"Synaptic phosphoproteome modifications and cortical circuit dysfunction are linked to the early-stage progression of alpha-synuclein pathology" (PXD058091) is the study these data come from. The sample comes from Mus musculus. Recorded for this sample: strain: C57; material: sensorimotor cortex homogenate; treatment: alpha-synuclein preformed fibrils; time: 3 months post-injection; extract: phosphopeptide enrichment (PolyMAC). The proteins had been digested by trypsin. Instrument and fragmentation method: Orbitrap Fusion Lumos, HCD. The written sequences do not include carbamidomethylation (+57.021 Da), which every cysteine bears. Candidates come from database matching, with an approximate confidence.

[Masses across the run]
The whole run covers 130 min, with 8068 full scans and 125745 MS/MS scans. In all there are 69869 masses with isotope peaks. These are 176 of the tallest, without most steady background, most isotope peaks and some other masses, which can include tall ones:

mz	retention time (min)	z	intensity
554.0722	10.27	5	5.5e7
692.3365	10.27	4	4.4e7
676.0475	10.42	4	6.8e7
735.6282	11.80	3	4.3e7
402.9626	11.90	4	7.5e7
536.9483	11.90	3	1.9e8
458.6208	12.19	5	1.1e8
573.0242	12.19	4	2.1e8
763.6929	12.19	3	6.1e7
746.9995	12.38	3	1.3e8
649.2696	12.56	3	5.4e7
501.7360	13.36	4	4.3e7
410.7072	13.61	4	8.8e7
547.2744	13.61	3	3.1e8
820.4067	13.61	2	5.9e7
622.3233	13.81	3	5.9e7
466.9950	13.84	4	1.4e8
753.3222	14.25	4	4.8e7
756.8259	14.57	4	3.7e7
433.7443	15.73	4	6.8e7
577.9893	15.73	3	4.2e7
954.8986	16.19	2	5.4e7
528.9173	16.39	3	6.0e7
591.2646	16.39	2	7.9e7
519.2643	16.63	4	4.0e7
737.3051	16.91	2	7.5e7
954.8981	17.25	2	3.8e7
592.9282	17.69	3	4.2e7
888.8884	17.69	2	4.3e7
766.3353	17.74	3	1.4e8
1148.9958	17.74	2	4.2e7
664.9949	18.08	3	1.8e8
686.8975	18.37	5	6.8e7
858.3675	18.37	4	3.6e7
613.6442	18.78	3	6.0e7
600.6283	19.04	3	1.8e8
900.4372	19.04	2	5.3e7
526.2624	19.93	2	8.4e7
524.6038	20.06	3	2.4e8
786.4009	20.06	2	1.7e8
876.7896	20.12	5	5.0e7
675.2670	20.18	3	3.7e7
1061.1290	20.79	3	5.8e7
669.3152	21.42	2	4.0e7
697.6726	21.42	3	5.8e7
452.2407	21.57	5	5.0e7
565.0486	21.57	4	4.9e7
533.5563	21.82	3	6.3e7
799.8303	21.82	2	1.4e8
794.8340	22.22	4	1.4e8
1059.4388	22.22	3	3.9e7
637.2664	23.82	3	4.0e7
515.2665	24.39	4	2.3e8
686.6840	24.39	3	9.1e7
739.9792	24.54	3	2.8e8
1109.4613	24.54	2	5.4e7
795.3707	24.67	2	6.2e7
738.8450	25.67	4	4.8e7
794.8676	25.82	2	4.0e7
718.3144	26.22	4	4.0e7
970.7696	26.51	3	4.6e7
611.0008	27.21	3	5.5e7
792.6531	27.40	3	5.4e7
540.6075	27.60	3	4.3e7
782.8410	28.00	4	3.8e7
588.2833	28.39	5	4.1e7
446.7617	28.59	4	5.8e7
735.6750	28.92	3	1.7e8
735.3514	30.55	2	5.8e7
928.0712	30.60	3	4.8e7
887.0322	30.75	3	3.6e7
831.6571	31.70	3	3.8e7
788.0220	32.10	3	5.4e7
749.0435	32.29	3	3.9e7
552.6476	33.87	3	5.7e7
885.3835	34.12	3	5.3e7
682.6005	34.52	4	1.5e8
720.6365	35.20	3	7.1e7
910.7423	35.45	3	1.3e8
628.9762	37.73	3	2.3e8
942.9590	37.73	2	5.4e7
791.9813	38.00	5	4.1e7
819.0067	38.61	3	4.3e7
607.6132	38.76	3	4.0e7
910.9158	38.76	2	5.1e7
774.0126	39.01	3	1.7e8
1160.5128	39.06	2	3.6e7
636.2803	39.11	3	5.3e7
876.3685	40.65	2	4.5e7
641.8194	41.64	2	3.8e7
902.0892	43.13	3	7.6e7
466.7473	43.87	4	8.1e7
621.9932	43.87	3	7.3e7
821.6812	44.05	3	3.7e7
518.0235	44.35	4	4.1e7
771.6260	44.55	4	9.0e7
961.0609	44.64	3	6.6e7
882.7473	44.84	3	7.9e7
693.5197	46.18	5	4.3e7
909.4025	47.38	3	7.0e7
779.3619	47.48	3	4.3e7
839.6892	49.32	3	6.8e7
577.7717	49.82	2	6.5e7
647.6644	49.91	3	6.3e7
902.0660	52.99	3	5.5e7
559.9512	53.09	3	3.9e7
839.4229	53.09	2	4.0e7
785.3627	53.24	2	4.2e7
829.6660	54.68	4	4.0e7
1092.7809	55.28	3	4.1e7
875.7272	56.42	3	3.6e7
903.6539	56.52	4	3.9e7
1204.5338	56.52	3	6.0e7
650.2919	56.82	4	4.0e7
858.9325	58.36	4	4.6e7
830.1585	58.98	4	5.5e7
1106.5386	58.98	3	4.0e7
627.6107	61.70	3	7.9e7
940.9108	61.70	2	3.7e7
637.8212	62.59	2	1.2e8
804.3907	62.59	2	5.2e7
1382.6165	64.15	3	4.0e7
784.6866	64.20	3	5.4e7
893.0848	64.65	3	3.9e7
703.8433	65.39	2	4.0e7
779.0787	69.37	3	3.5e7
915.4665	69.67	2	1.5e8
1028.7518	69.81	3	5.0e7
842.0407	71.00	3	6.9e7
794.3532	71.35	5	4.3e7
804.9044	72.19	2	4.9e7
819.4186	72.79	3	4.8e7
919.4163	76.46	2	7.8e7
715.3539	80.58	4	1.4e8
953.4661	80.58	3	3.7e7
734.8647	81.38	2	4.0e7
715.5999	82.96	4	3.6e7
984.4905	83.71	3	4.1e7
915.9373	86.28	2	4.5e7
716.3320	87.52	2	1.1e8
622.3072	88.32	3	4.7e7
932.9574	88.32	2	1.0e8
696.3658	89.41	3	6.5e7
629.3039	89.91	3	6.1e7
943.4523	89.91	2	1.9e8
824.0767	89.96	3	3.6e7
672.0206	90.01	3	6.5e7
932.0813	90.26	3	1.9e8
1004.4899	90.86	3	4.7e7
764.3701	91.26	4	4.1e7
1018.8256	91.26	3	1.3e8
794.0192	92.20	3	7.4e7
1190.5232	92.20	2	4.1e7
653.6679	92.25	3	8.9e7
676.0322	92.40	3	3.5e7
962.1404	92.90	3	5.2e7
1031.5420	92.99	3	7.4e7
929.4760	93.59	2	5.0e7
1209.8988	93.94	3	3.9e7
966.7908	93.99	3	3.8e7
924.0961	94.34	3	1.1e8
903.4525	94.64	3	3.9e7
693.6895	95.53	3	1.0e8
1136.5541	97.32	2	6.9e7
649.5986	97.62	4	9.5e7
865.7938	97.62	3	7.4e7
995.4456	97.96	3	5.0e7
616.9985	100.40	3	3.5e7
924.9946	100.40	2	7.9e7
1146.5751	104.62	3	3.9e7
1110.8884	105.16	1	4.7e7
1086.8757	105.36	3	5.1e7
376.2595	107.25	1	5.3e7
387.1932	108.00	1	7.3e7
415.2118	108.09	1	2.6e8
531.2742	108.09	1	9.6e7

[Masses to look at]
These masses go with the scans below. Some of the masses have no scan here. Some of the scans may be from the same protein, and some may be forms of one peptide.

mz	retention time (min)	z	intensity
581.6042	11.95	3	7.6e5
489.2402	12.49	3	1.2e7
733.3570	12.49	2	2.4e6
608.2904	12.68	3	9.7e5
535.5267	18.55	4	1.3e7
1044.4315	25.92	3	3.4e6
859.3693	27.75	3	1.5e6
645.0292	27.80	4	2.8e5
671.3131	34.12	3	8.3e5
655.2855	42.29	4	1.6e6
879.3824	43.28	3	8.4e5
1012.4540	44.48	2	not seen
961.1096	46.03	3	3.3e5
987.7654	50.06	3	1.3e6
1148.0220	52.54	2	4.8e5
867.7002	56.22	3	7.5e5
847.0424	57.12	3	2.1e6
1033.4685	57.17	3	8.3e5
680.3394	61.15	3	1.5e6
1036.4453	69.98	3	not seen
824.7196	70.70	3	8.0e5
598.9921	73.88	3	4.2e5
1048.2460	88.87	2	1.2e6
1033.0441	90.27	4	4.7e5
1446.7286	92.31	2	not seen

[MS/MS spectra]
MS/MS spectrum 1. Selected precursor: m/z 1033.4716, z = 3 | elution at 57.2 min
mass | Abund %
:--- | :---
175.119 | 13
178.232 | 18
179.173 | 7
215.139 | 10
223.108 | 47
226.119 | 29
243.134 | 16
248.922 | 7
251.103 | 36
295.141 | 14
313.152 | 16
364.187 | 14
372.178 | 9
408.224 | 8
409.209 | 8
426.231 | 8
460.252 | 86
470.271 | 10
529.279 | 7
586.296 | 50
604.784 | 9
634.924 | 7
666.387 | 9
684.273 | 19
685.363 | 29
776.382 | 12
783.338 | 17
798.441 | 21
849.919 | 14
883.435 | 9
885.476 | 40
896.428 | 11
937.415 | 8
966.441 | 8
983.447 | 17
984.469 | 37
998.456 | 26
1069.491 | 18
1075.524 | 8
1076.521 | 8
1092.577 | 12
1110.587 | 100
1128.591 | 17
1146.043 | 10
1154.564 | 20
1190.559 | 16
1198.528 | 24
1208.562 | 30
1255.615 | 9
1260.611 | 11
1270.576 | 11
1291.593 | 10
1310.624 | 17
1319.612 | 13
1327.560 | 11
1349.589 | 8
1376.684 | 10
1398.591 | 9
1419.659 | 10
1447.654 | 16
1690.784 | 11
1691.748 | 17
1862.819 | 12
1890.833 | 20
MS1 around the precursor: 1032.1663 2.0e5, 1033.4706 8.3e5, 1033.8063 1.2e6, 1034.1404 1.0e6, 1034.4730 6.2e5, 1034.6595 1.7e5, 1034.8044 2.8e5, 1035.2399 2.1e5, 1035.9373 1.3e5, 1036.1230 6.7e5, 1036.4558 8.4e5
Best match: SYLEEAPERSEGVQDAEPQSLVGS(ph)PSTR, probability 0.98
Peaks accounted for:
175.119  y1
460.252  y4
684.273  y6
783.338  y7
896.428  y8
983.447  y9
1208.562  y11
604.784  y11²⁺
251.103  b2
364.187  b3
1075.524  b9
1291.593  b11
1447.654  b13
1690.784  b15
1890.833  b17
529.279  y5-H3PO4
586.296  y6-H3PO4
685.363  y7-H3PO4
798.441  y8-H3PO4
885.476  y9-H3PO4
966.441  y9-NH3
1110.587  y11-H3PO4
1190.559  y11-H2O
1319.612  y12-H2O
1154.564  y22-H3PO4²⁺
937.415  b17-NH3²⁺
223.108  a2
215.139  int(LE-CO)
226.119  int(PQ)
243.134  int(LE)
295.141  int(PQS-H2O)
313.152  int(PQS)
372.178  int(LEE)
1076.521  b9+i

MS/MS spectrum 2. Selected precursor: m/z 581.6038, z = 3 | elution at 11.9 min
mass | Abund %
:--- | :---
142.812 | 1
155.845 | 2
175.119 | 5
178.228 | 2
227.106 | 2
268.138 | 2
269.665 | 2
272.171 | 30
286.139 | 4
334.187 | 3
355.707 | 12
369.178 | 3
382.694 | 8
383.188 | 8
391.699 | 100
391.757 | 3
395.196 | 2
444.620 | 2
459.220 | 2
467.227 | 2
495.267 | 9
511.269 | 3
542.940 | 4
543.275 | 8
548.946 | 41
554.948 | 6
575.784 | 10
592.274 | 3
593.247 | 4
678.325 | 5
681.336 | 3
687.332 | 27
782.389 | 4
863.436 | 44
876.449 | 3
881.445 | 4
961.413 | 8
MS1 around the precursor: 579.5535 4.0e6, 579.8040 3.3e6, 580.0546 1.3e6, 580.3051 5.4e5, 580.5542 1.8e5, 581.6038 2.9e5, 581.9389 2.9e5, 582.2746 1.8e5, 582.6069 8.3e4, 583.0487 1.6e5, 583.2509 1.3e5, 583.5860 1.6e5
Best match: QRPREDPAAEPGS(ph)PR, probability 0.99
Peaks accounted for:
175.119  y1
272.171  y2
593.247  y5
961.413  y9
269.665  b4²⁺
334.187  b5²⁺
782.389  b6
391.699  b6²⁺
511.269  b9²⁺
575.784  b10²⁺
495.267  y5-H3PO4
863.436  y9-H3PO4
268.138  b2-NH3
382.694  b6-H2O²⁺
383.188  b6-NH3²⁺
467.227  b8-NH3²⁺
687.332  b13-H3PO4²⁺
548.946  parent-H3PO4³⁺
369.178  int(PAAE)

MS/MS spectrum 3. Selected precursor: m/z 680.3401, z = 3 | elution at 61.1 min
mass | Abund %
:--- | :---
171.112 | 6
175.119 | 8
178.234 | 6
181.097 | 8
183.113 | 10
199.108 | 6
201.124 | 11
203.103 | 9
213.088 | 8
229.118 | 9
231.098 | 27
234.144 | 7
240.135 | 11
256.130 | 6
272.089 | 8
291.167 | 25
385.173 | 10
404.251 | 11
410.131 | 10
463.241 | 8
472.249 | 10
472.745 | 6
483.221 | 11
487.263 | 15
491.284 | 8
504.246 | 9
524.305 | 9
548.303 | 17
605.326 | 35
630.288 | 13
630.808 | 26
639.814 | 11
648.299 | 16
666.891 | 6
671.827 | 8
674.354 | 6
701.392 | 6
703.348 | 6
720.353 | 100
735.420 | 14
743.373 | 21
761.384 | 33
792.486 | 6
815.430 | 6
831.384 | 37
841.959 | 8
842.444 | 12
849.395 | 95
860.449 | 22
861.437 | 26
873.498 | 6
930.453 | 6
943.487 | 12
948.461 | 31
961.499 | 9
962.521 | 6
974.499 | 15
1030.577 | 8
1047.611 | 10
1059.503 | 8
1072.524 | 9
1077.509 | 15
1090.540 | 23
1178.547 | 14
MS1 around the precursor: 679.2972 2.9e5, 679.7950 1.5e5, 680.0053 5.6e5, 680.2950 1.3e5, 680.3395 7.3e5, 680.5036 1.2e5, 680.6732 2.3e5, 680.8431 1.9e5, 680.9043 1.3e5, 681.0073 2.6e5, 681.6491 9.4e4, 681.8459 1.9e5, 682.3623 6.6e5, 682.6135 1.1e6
Best match: not identified

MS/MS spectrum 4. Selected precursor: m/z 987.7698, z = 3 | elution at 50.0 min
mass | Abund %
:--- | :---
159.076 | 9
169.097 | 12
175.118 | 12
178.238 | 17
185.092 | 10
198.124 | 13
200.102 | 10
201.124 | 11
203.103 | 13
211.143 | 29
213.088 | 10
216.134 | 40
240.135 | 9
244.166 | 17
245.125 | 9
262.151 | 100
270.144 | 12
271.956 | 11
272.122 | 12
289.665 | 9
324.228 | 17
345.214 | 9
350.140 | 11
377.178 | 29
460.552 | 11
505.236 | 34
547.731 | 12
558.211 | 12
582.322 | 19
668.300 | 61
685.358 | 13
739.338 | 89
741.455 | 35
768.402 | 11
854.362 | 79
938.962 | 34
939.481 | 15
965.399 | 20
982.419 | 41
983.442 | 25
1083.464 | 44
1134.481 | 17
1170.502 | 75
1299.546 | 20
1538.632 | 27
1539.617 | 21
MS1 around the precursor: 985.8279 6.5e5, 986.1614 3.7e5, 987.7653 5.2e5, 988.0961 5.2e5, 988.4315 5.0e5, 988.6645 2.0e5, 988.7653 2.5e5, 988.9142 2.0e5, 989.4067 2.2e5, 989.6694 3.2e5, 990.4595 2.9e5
Best match: TTSKPLIS(ph)VTAQS(ph)STESTQDAYQDSR, probability 0.20; alternatively TTSKPLISVT(ph)AQS(ph)STESTQDAYQDSR, probability 0.15; alternatively TTSKPLIS(ph)VTAQSS(ph)TESTQDAYQDSR, probability 0.10; alternatively TTSKPLIS(ph)VT(ph)AQSSTESTQDAYQDSR, probability 0.10
Same sequence; the site is what is uncertain.
Peaks accounted for (first sequence):
175.118  y1
262.151  y2
377.178  y3
505.236  y4
668.300  y5
739.338  y6
854.362  y7
982.419  y8
1083.464  y9
1170.502  y10
1299.546  y11
203.103  b2
741.455  b7
245.125  y2-NH3
965.399  y8-NH3
185.092  b2-H2O
272.122  b3-H2O
198.124  int(SK-H2O)
200.102  int(AQ)
201.124  int(VT)
211.143  int(PL)
216.134  int(SK)
324.228  int(PLI)

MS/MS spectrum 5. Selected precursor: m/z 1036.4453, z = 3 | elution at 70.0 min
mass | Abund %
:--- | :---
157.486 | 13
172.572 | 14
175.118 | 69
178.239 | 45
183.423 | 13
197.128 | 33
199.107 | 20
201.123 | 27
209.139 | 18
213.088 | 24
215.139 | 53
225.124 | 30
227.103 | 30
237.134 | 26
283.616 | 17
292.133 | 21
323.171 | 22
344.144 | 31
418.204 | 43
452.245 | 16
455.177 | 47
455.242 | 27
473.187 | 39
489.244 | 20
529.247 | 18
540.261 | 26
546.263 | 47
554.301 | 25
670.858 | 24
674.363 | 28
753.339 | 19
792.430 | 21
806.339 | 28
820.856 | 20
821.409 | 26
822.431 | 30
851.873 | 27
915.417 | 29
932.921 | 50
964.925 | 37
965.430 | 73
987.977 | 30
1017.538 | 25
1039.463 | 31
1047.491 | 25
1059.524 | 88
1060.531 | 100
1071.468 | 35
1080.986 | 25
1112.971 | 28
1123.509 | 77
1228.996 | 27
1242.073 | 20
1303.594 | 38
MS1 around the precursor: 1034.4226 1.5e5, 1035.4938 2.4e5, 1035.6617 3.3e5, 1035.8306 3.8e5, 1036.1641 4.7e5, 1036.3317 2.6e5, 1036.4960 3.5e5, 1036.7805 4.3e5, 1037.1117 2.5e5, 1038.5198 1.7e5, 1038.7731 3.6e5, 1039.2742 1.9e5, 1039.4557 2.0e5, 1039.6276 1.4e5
Best match: ELDDISLT(ph)PDPEPTHEDPNYLM(ox)ANER, probability 0.65; alternatively ELDDIS(ph)LTPDPEPTHEDPNYLM(ox)ANER, probability 0.25
Same sequence; the site is what is uncertain.
Peaks accounted for (first sequence):
175.118  y1
418.204  y3
489.244  y4
1123.509  y9
851.873  y14²⁺
964.925  y16²⁺
473.187  b4
1059.524  y9-CH4SO
1303.594  y11-CH4SO
932.921  y16-CH4SO²⁺
225.124  b2-H2O
455.177  b4-H2O
215.139  a2
344.144  int(LDD)
965.430  y16²⁺+i
1060.531  y9-CH4SO+i

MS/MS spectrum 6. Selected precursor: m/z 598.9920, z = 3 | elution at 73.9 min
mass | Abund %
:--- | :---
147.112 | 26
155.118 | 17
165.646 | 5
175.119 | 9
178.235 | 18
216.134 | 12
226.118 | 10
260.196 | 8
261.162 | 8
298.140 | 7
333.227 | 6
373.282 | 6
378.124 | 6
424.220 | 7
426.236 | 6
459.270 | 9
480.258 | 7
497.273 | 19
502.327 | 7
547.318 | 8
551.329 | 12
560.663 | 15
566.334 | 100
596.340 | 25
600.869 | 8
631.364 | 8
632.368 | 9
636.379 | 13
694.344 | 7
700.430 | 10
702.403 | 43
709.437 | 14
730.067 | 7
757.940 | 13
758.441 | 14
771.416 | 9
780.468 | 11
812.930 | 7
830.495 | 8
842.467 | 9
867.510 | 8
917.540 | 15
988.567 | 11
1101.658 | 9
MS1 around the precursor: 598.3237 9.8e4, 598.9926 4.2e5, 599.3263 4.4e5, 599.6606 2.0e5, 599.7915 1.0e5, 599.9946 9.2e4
Best match: S(ph)IDKAVLASKAEELLK, probability 0.99
Peaks accounted for:
147.112  y1
260.196  y2
373.282  y3
502.327  y4
631.364  y5
702.403  y6
830.495  y7
917.540  y8
459.270  y8²⁺
988.567  y9
1101.658  y10
551.329  y10²⁺
600.869  y11²⁺
636.379  y12²⁺
700.430  y13²⁺
757.940  y14²⁺
298.140  b3-H3PO4
426.236  b4-H3PO4
497.273  b5-H3PO4
596.340  b6-H3PO4
709.437  b7-H3PO4
780.468  b8-H3PO4
867.510  b9-H3PO4
566.334  parent-H3PO4³⁺
216.134  int(SK)
758.441  y14²⁺+i

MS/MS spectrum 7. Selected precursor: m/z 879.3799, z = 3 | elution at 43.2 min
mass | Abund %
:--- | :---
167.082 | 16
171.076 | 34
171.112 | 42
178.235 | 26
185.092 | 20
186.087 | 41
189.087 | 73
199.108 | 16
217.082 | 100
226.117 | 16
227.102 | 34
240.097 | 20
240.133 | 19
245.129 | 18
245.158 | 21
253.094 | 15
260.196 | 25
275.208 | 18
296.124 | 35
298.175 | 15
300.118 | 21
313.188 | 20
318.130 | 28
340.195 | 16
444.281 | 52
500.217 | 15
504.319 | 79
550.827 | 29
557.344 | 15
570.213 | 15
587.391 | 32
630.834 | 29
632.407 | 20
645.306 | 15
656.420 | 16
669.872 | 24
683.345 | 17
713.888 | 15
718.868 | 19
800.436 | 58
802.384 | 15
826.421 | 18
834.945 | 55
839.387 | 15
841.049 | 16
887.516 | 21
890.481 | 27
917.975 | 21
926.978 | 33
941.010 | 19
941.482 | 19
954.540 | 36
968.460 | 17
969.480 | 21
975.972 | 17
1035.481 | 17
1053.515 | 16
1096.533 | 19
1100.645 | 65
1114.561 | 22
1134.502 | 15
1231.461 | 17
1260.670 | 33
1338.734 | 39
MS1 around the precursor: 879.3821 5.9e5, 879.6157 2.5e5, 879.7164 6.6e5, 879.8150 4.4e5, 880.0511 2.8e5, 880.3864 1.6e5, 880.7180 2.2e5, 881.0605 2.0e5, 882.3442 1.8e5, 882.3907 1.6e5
Best match: SETSS(ph)NPSS(ph)PEICPNKEKPFIK, probability 0.40; alternatively SETS(ph)SNPSS(ph)PEICPNKEKPFIK, probability 0.40
Same sequence; the site is what is uncertain.
Peaks accounted for (first sequence):
260.196  y2
504.319  y4
632.407  y5
1100.645  y9
550.827  y9²⁺
1260.670  y10
630.834  y10²⁺
800.436  y13²⁺
975.972  y16²⁺
217.082  b2
318.130  b3
834.945  y14-H3PO4²⁺
926.978  y16-H3PO4²⁺
300.118  b3-H2O
189.087  a2
340.195  int(PNK)
500.217  int(PEIC)

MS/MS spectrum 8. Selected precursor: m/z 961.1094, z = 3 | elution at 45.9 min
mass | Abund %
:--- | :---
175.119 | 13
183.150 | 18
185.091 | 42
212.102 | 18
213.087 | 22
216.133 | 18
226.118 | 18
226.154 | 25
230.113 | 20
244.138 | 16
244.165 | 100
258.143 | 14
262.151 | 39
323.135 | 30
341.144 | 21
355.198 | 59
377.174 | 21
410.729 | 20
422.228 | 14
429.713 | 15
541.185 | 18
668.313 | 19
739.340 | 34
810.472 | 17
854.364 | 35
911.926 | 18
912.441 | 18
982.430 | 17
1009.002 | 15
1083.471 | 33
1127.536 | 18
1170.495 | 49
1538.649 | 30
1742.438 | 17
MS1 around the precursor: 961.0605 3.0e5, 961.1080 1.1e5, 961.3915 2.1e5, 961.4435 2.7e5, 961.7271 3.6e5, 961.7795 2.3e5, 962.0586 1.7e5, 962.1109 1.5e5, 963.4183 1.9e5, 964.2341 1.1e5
Best match: T(ph)TSKPLISVTAQSSTESTQDAYQDSR, probability 0.25; alternatively TT(ph)SKPLISVTAQSSTESTQDAYQDSR, probability 0.15; alternatively TTS(ph)KPLISVTAQSSTESTQDAYQDSR, probability 0.15; alternatively TTSKPLIS(ph)VTAQSSTESTQDAYQDSR, probability 0.15
Same sequence; the site is what is uncertain.
Peaks accounted for (first sequence):
175.119  y1
262.151  y2
377.174  y3
668.313  y5
739.340  y6
854.364  y7
982.430  y8
1083.471  y9
1170.495  y10
244.138  y2-H2O
185.091  b2-H3PO4
810.472  b8-H3PO4

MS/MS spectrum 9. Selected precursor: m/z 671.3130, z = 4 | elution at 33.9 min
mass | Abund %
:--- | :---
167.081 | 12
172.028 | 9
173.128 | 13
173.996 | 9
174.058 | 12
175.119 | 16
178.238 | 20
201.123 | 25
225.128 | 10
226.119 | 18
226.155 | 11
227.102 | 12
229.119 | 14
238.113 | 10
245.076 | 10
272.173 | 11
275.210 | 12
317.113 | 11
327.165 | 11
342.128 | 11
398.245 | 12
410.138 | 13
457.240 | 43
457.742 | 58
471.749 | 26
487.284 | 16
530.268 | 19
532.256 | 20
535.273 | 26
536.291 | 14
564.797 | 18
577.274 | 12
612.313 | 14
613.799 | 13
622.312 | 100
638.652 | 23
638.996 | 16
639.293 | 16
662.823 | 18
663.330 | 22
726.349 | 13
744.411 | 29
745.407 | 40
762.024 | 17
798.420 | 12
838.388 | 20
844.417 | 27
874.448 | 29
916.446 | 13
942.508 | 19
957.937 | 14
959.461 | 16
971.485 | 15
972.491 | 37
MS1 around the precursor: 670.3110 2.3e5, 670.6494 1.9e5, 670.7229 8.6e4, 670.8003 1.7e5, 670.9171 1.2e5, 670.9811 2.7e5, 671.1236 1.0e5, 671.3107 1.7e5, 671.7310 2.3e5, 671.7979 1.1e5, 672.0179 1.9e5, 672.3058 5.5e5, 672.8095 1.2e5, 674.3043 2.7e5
Best match: unidentified

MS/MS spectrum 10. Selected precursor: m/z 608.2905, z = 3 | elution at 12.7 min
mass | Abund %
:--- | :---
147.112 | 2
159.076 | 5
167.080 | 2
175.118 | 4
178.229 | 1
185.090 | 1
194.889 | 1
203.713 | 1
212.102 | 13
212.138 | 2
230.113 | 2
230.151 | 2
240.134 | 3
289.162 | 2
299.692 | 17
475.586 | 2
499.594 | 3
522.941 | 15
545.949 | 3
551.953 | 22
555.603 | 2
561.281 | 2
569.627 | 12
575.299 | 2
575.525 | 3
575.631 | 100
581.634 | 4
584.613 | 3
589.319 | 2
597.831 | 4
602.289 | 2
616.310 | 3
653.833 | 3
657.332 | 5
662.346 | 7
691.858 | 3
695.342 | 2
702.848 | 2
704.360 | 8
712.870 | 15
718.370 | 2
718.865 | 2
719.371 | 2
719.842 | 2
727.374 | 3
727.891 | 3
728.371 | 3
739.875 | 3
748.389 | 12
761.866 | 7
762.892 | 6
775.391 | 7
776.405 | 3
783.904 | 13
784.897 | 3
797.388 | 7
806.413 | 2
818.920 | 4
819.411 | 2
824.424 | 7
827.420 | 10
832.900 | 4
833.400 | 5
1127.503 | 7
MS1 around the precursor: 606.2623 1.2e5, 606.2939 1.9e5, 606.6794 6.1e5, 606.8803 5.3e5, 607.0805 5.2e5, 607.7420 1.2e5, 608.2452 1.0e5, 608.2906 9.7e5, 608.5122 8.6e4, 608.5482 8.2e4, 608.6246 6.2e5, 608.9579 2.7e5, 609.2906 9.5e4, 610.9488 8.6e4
Best match: ASAATEQRNES(ph)PGRIR, probability 0.99
Peaks accounted for:
175.118  y1
299.692  y5²⁺
761.866  y12²⁺
797.388  y13²⁺
832.900  y14²⁺
555.603  y14³⁺
584.613  y15³⁺
159.076  b2
230.113  b3
597.831  y10-H3PO4²⁺
662.346  y11-H3PO4²⁺
712.870  y12-H3PO4²⁺
748.389  y13-H3PO4²⁺
783.904  y14-H3PO4²⁺
827.420  y15-H3PO4²⁺
212.102  b3-H2O
1127.503  b11-H3PO4
575.631  parent-H3PO4³⁺
602.289  parent-H2O³⁺
833.400  y14²⁺+i

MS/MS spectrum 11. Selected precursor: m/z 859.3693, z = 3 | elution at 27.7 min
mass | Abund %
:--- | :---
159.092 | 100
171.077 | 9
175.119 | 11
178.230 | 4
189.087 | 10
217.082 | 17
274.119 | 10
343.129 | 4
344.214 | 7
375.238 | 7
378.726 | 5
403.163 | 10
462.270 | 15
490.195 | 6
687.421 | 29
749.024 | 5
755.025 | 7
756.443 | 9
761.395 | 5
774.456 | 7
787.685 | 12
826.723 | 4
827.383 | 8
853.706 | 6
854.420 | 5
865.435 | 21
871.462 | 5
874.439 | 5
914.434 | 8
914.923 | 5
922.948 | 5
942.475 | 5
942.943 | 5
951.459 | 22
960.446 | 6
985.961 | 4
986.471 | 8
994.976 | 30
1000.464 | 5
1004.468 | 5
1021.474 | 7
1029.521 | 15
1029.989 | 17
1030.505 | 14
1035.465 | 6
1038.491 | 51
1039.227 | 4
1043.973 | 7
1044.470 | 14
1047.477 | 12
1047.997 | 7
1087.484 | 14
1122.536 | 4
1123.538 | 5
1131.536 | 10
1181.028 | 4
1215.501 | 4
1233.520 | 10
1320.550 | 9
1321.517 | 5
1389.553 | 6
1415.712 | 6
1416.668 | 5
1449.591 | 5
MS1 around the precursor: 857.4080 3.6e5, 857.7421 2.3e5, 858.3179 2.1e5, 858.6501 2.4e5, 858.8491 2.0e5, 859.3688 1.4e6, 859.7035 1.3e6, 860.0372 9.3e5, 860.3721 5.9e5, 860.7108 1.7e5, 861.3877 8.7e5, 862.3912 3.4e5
Best match: TDWSSGDASRPSSDSADS(ph)PKSSLR, probability 0.99
Peaks accounted for:
175.119  y1
375.238  y3
462.270  y4
687.421  y6
344.214  y6²⁺
854.420  y7
914.434  y17²⁺
1000.464  y19²⁺
1043.973  y20²⁺
1087.484  y21²⁺
217.082  b2
403.163  b3
490.195  b4
1449.591  b14
756.443  y7-H3PO4
378.726  y7-H3PO4²⁺
871.462  y8-H3PO4
1029.521  y10-H3PO4
1415.712  y14-H3PO4
865.435  y17-H3PO4²⁺
922.948  y18-H3PO4²⁺
951.459  y19-H3PO4²⁺
994.976  y20-H3PO4²⁺
1035.465  y20-NH3²⁺
1038.491  y21-H3PO4²⁺
1131.536  y22-H3PO4²⁺
189.087  a2
826.723  parent-H3PO4³⁺
853.706  parent-NH3³⁺
274.119  int(WS)
159.092  imm W
1044.470  y20²⁺+i

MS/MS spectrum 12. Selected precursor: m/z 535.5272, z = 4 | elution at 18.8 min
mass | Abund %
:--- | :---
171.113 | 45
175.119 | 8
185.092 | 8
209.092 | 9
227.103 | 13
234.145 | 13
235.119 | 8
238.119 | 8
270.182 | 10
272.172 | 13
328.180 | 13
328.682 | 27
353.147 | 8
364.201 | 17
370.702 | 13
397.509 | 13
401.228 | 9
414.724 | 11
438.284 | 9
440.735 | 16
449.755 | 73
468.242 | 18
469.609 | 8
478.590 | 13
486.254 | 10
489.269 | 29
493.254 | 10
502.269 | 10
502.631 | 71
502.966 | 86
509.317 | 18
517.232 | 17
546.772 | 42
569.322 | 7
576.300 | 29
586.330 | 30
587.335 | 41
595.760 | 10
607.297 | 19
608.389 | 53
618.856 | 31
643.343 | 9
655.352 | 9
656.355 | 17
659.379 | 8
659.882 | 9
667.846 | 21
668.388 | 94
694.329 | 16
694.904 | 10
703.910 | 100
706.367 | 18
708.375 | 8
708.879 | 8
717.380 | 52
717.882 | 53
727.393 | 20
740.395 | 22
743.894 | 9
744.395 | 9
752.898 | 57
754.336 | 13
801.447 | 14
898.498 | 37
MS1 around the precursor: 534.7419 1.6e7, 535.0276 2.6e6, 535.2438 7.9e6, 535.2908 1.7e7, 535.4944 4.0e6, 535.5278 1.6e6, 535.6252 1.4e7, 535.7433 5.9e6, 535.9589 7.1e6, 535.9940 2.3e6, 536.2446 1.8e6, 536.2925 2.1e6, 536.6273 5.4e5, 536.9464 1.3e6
Best match: HPKHLSTPSSVSPEPQDPAK, probability 0.60
Peaks accounted for:
655.352  y6
328.180  y6²⁺
235.119  b2
801.447  b7
401.228  b7²⁺
898.498  b8
449.755  b8²⁺
586.330  b11²⁺

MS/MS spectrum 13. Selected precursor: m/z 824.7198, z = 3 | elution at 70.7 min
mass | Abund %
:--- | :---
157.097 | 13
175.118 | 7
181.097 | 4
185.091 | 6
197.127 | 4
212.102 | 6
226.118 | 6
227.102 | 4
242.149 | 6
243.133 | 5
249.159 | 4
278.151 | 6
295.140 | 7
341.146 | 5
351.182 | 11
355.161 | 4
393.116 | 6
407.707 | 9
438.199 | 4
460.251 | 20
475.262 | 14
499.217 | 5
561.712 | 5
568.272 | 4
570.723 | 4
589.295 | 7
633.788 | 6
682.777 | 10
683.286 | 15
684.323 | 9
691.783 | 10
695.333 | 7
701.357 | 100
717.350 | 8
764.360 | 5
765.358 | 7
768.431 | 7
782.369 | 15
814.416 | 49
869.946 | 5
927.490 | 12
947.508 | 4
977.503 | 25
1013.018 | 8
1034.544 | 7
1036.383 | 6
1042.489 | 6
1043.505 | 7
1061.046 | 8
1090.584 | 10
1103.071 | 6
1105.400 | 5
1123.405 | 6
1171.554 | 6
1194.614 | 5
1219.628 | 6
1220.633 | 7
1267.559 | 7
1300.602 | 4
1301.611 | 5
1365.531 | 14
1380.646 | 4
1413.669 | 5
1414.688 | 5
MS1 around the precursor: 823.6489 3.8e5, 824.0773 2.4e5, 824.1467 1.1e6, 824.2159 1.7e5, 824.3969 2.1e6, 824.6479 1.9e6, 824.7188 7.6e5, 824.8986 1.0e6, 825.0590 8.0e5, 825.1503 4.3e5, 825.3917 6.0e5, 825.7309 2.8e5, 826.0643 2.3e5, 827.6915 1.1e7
Best match: QNS(ph)ATERADSIEIYIPEAQTR, probability 0.55; alternatively QNSAT(ph)ERADSIEIYIPEAQTR, probability 0.20; alternatively QNSATERADS(ph)IEIYIPEAQTR, probability 0.10
Same sequence; the site is what is uncertain.
Peaks accounted for (first sequence):
175.118  y1
475.262  y4
701.357  y6
351.182  y6²⁺
977.503  y8
1090.584  y9
1219.628  y10
570.723  b10²⁺
691.783  b12²⁺
684.323  y6-NH3
1123.405  b10-NH3
561.712  b10-H2O²⁺
1365.531  b12-NH3
682.777  b12-H2O²⁺
1220.633  y10+i

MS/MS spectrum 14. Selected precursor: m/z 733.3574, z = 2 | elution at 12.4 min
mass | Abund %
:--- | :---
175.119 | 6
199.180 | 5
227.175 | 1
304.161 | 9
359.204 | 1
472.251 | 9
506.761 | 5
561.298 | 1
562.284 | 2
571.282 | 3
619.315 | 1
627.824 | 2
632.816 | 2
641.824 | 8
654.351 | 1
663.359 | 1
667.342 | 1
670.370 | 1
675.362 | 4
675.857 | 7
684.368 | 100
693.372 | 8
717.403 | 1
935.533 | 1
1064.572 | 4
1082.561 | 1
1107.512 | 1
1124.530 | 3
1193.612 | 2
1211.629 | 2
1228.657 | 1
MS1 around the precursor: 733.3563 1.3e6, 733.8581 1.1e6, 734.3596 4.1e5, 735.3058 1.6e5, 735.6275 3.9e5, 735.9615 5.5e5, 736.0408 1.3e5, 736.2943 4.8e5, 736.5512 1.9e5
Best match: IIES(ph)PERKEER, probability 0.99
Peaks accounted for:
175.119  y1
304.161  y2
561.298  y4
717.403  y5
359.204  y5²⁺
472.251  y7²⁺
227.175  b2
506.761  y8-H3PO4²⁺
571.282  y9-H3PO4²⁺
627.824  y10-H3PO4²⁺
935.533  b8-H3PO4
1064.572  b9-H3PO4
1193.612  b10-H3PO4
199.180  a2
684.368  parent-H3PO4²⁺

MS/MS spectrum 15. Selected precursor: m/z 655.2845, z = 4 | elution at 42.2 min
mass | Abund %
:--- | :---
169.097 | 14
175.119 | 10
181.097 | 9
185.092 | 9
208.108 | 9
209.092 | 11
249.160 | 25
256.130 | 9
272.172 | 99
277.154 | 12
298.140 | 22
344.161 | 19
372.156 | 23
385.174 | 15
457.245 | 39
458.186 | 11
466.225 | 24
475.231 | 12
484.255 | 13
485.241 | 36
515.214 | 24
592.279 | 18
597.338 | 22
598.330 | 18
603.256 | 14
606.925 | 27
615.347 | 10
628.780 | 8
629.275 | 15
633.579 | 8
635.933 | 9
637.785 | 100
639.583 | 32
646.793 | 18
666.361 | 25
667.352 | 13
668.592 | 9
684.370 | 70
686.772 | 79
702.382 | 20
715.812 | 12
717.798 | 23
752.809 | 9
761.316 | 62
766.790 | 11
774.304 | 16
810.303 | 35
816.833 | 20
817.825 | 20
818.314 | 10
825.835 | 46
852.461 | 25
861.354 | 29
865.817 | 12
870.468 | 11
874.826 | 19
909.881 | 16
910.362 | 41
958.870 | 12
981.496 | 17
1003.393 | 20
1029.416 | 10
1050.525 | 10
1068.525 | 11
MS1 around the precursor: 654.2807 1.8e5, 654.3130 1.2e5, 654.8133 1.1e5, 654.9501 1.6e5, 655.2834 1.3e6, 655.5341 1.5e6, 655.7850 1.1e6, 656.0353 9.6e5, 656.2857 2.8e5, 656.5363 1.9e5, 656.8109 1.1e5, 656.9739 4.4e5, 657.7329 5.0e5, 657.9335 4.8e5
Best match: QPYLLSPAESCPMDHHRCS(ph)PR, probability 0.99
Peaks accounted for:
175.119  y1
272.172  y2
1029.416  y7
515.214  y7²⁺
686.772  y10²⁺
458.186  y10³⁺
766.790  y11²⁺
810.303  y12²⁺
874.826  y13²⁺
958.870  y15²⁺
639.583  y15³⁺
668.592  y16³⁺
615.347  b5
702.382  b6
870.468  b8
466.225  y7-H3PO4²⁺
637.785  y10-H3PO4²⁺
717.798  y11-H3PO4²⁺
761.316  y12-H3PO4²⁺
825.835  y13-H3PO4²⁺
865.817  y13-H2O²⁺
861.354  y14-H3PO4²⁺
909.881  y15-H3PO4²⁺
208.108  b2-H2O
209.092  b2-NH3
372.156  b3-NH3
484.255  b4-H2O
485.241  b4-NH3
597.338  b5-H2O
598.330  b5-NH3
684.370  b6-H2O
852.461  b8-H2O
981.496  b9-H2O
1068.525  b10-H2O
169.097  int(PA)
185.092  int(SP)
249.160  int(YL-CO)
256.130  int(SPA)
277.154  int(YL)
298.140  int(PAE)
385.174  int(SPAE)

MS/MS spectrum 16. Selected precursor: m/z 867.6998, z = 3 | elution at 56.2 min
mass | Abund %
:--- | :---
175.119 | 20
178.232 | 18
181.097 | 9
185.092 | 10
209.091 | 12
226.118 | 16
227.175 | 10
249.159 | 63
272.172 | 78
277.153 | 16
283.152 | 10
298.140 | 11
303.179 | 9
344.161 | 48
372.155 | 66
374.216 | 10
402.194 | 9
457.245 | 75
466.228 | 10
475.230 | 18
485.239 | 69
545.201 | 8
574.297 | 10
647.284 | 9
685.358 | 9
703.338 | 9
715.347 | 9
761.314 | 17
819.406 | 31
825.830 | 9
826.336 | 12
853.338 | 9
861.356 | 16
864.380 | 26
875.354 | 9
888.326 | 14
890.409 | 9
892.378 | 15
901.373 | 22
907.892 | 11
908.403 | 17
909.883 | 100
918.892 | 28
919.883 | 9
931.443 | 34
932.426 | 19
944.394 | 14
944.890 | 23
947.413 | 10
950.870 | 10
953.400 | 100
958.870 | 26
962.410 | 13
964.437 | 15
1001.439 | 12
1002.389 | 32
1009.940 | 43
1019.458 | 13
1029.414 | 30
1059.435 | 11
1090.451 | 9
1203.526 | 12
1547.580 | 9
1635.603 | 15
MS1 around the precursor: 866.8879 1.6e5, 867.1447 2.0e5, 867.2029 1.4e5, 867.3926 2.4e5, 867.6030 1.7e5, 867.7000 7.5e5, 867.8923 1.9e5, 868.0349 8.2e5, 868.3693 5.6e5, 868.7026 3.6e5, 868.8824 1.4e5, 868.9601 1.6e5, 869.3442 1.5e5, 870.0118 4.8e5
Compared with scan 15, the neutral mass is about 17.03 Da lighter. The peaks in common include that scan's y1, y2, y7 and y15²⁺. Moved by the same mass: that scan's b6 to 685.358.
Best match: (pyro)-QPYLLSPAESCPMDHHRCS(ph)PR, probability 0.95; alternatively (pyro)-QPYLLSPAES(ph)CPMDHHRCSPR, probability 0.05
Same sequence; the site is what is uncertain.
Peaks accounted for (first sequence):
175.119  y1
272.172  y2
1029.414  y7
958.870  y15²⁺
1002.389  y16²⁺
209.091  b2
372.155  b3
485.239  b4
685.358  b6
931.443  y7-H3PO4
466.228  y7-H3PO4²⁺
761.314  y12-H3PO4²⁺
825.830  y13-H3PO4²⁺
861.356  y14-H3PO4²⁺
909.883  y15-H3PO4²⁺
953.400  y16-H3PO4²⁺
1009.940  y17-H3PO4²⁺
181.097  a2
344.161  a3
457.245  a4
185.092  int(SP)
227.175  int(LL)
249.159  int(YL-CO)
277.153  int(YL)
298.140  int(PAE)
545.201  int(PAESC)
826.336  y13-H3PO4²⁺+i

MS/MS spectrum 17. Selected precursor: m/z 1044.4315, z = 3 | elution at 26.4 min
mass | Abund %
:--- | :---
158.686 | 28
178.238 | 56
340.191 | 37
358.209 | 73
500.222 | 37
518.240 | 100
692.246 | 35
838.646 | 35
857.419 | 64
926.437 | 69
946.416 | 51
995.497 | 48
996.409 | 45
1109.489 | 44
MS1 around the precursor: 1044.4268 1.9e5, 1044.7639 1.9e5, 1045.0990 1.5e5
Best match: TPDGGHSSQEIKSETSSNPS(ph)S(ph)PEICPNK picked at isotope +1, probability 0.15; alternatively TPDGGHSSQEIKSETSS(ph)NPSS(ph)PEICPNK picked at isotope +1, probability 0.15; alternatively TPDGGHSSQEIKS(ph)ETSSNPSS(ph)PEICPNK picked at isotope +1, probability 0.05; alternatively TPDGGHSSQEIKSETS(ph)SNPSS(ph)PEICPNK picked at isotope +1, probability 0.05
Same sequence; the site is what is uncertain.
Peaks accounted for (first sequence):
358.209  y3
518.240  y4
857.419  y7
996.409  b10
1109.489  b11
926.437  y8-H3PO4
500.222  int(PEIC)

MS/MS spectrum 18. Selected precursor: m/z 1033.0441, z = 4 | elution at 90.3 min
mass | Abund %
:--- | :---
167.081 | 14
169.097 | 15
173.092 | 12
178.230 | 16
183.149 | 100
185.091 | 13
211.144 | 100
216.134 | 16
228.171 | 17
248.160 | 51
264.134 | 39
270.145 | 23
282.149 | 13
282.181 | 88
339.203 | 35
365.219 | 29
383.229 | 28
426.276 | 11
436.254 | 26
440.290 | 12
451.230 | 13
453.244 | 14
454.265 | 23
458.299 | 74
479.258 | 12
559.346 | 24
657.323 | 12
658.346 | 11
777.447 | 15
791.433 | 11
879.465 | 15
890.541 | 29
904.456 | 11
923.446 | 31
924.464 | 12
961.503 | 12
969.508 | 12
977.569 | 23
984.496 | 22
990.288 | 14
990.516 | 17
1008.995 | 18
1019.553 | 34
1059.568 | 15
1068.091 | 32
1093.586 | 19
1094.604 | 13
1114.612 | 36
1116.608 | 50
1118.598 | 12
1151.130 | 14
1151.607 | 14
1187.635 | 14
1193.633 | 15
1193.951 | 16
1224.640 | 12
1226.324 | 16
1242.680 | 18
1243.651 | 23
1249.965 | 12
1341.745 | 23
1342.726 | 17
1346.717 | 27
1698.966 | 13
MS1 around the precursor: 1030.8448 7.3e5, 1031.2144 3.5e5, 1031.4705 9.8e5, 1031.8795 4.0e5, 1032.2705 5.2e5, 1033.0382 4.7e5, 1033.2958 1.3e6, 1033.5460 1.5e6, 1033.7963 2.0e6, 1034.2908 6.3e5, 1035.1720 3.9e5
Best match: TAPLAPLQNGPSLASKPSS(ph)PPPPQQFVVQHSLFATPITK, probability 0.65; alternatively TAPLAPLQNGPS(ph)LASKPSSPPPPQQFVVQHSLFATPITK, probability 0.15; alternatively TAPLAPLQNGPSLAS(ph)KPSSPPPPQQFVVQHSLFATPITK, probability 0.10; alternatively TAPLAPLQNGPSLASKPS(ph)SPPPPQQFVVQHSLFATPITK, probability 0.05
Same sequence; the site is what is uncertain.
Peaks accounted for (first sequence):
248.160  y2
458.299  y4
559.346  y5
777.447  y7
890.541  y8
977.569  y9
1114.612  y10
1242.680  y11
1341.745  y12
1019.553  y18²⁺
1068.091  y19²⁺
1116.608  y20²⁺
1243.651  y22²⁺
904.456  y24³⁺
1193.633  y33³⁺
173.092  b2
270.145  b3
383.229  b4
454.265  b5
1224.640  b35³⁺
440.290  y4-H2O
1059.568  y19-NH3²⁺
1151.130  y21-H3PO4²⁺
365.219  b4-H2O
436.254  b5-H2O
1094.604  b23-H3PO4²⁺
167.081  int(PS-H2O)
169.097  int(AP)
183.149  int(PL-CO)
185.091  int(PS)
211.144  int(PL)
216.134  int(SK)
282.181  int(APL)
339.203  int(PLQ)
451.230  int(PPQQ)
453.244  int(PLQN)

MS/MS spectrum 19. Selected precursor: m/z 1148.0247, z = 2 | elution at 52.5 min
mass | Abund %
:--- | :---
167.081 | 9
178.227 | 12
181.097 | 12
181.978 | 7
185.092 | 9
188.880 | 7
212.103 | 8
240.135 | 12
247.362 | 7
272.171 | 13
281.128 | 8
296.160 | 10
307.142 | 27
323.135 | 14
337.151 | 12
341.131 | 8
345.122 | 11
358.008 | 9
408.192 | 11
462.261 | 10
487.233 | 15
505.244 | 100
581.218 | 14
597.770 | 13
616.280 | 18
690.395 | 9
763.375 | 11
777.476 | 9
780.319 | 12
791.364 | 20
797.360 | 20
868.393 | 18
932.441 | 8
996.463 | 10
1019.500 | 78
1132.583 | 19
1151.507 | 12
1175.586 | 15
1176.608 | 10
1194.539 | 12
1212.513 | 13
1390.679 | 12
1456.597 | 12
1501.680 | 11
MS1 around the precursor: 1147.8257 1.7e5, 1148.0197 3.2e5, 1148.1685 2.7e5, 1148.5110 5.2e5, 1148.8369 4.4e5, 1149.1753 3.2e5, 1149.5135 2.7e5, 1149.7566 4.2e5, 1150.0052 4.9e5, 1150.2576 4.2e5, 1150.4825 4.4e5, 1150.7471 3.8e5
Best match: QSSLPS(ph)PQEELPSSNATSVEK, probability 0.45; alternatively QSS(ph)LPSPQEELPSSNATSVEK, probability 0.10
Same sequence; the site is what is uncertain.
Peaks accounted for (first sequence):
462.261  y4
1019.500  y10
1132.583  y11
1390.679  y13
1501.680  y14-NH3

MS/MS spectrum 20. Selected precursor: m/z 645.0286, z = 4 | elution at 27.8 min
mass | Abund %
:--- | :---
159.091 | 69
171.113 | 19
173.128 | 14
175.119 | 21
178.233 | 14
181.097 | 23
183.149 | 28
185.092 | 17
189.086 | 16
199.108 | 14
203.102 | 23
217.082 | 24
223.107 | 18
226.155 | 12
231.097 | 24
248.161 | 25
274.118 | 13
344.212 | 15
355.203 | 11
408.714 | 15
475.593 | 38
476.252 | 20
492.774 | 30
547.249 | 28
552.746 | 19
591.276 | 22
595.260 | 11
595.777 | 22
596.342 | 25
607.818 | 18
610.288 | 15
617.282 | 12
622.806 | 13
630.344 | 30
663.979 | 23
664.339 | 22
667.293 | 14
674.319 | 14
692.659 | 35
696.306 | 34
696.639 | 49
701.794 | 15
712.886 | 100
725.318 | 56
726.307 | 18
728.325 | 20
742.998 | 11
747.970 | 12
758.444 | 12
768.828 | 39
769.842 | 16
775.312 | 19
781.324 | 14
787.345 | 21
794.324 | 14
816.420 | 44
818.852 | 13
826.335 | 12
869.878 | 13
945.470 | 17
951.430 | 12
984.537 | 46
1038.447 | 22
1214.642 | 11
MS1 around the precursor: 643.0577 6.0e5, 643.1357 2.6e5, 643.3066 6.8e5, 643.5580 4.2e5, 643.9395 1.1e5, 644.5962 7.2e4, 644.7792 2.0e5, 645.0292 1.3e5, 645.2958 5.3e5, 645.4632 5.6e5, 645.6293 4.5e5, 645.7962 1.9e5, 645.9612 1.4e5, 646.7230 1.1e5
Best match: unidentified

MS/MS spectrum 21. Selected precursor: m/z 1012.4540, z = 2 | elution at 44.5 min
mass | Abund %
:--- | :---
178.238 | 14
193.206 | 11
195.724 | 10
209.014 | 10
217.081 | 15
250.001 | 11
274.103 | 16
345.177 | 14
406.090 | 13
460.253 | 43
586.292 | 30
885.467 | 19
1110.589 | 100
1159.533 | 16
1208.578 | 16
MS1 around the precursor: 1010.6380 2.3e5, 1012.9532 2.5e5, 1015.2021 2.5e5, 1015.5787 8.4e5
Best match: SEGVQDAEPQSLVGS(ph)PSTR, probability 0.85
Peaks accounted for:
460.253  y4
1208.578  y11
217.081  b2
274.103  b3
586.292  y6-H3PO4
885.467  y9-H3PO4
1110.589  y11-H3PO4

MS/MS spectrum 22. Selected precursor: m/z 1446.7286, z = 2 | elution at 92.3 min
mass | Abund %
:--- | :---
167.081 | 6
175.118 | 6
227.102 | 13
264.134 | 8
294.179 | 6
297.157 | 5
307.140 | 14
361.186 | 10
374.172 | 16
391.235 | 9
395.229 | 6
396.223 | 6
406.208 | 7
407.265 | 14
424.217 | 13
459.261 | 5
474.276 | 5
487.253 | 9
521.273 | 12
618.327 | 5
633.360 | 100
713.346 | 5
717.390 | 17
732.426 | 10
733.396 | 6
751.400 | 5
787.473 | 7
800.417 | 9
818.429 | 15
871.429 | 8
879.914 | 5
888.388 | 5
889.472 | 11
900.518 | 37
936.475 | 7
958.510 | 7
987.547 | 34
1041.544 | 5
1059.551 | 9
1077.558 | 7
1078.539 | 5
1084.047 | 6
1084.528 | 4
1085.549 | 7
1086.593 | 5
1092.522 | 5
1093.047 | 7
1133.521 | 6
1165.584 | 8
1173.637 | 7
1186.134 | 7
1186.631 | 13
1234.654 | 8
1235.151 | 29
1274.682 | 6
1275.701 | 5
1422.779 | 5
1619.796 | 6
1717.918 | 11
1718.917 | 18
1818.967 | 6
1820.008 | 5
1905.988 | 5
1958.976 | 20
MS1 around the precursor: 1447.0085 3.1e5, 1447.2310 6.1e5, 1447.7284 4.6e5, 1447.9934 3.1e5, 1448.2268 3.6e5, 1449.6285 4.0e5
Best match: VSAS(ph)PPPVTASTPAQFTSVSPAVPEFLK, probability 0.85; alternatively VS(ph)ASPPPVTASTPAQFTSVSPAVPEFLK, probability 0.10
Same sequence; the site is what is uncertain.
Peaks accounted for (first sequence):
407.265  y3
633.360  y5
732.426  y6
900.518  y8
987.547  y9
1173.637  y11
1274.682  y12
1717.918  y16
1818.967  y17
1905.988  y18
1186.134  y23²⁺
1234.654  y24²⁺
424.217  b5-H3PO4
521.273  b6-H3PO4
618.327  b7-H3PO4
717.390  b8-H3PO4
818.429  b9-H3PO4
889.472  b10-H3PO4
1077.558  b12-H3PO4
227.102  int(PE)
294.179  int(PPV)
297.157  int(PAQ)
374.172  int(PEF)
391.235  int(PPPV)
395.229  int(PPVT)
487.253  int(PEFL)
1186.631  y23²⁺+i
1718.917  y16+i

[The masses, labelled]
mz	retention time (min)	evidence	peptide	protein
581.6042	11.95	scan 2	QRPREDPAAEPGS(ph)PR	Usp35
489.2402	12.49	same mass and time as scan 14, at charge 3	IIES(ph)PERKEER	Dlgap2
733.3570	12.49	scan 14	IIES(ph)PERKEER	Dlgap2
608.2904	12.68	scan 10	ASAATEQRNES(ph)PGRIR	Dlgap2
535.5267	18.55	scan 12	HPKHLSTPSSVSPEPQDPAK (uncertain)	Arhgef12, if the peptide is right
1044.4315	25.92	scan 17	TPDGGHSSQEIKSETSSNPS(ph)S(ph)PEICPNK picked at isotope +1 (only a guess)	Rap1gap2, if the peptide is right
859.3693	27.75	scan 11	TDWSSGDASRPSSDSADS(ph)PKSSLR	Arhgef12
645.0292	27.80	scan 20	not assigned	-
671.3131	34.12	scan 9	not assigned	-
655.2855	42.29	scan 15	QPYLLSPAESCPMDHHRCS(ph)PR	Dlgap2
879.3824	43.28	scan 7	SETSS(ph)NPSS(ph)PEICPNKEKPFIK (only a guess)	Rap1gap2, if the peptide is right
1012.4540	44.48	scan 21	SEGVQDAEPQSLVGS(ph)PSTR	Arhgef12
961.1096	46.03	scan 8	T(ph)TSKPLISVTAQSSTESTQDAYQDSR (only a guess)	Dlgap2, if the peptide is right
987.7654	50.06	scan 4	TTSKPLIS(ph)VTAQS(ph)STESTQDAYQDSR (only a guess)	Dlgap2, if the peptide is right
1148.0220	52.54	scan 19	QSSLPS(ph)PQEELPSSNATSVEK (only a guess)	Usp35, if the peptide is right
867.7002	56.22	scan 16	(pyro)-QPYLLSPAESCPMDHHRCS(ph)PR (site uncertain)	Dlgap2
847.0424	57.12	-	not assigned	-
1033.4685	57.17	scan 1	SYLEEAPERSEGVQDAEPQSLVGS(ph)PSTR	Arhgef12
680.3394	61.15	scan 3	not assigned	-
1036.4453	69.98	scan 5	ELDDISLT(ph)PDPEPTHEDPNYLM(ox)ANER (site uncertain)	Rufy3
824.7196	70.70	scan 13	QNS(ph)ATERADSIEIYIPEAQTR (site uncertain)	Dlgap2
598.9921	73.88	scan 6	S(ph)IDKAVLASKAEELLK	Dlgap2
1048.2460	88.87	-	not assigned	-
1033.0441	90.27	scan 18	TAPLAPLQNGPSLASKPSS(ph)PPPPQQFVVQHSLFATPITK (site uncertain)	Mrtfb
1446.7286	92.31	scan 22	VSAS(ph)PPPVTASTPAQFTSVSPAVPEFLK (site uncertain)	Mrtfb

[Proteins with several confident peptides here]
- Scans 1, 11 and 21: 3 peptides of Rho guanine nucleotide exchange factor 12 (Arhgef12, Q8R4H2). These scans cover residues 292-315 and 318-345 of its 1543 residues. Scan 12 may belong here too.
- Scans 6, 10, 13, 14, 15 and 16: 5 peptides of Disks large-associated protein 2 (Dlgap2, Q8BJ42). These scans cover residues 121-141, 218-233, 700-715, 980-990 and 1038-1058 of its 1059 residues. Scans 4 and 8 may belong here too.
- Scans 18 and 22: 2 peptides of Myocardin-related transcription factor B (Mrtfb, P59759). These scans cover residues 206-233 and 821-859 of its 1080 residues.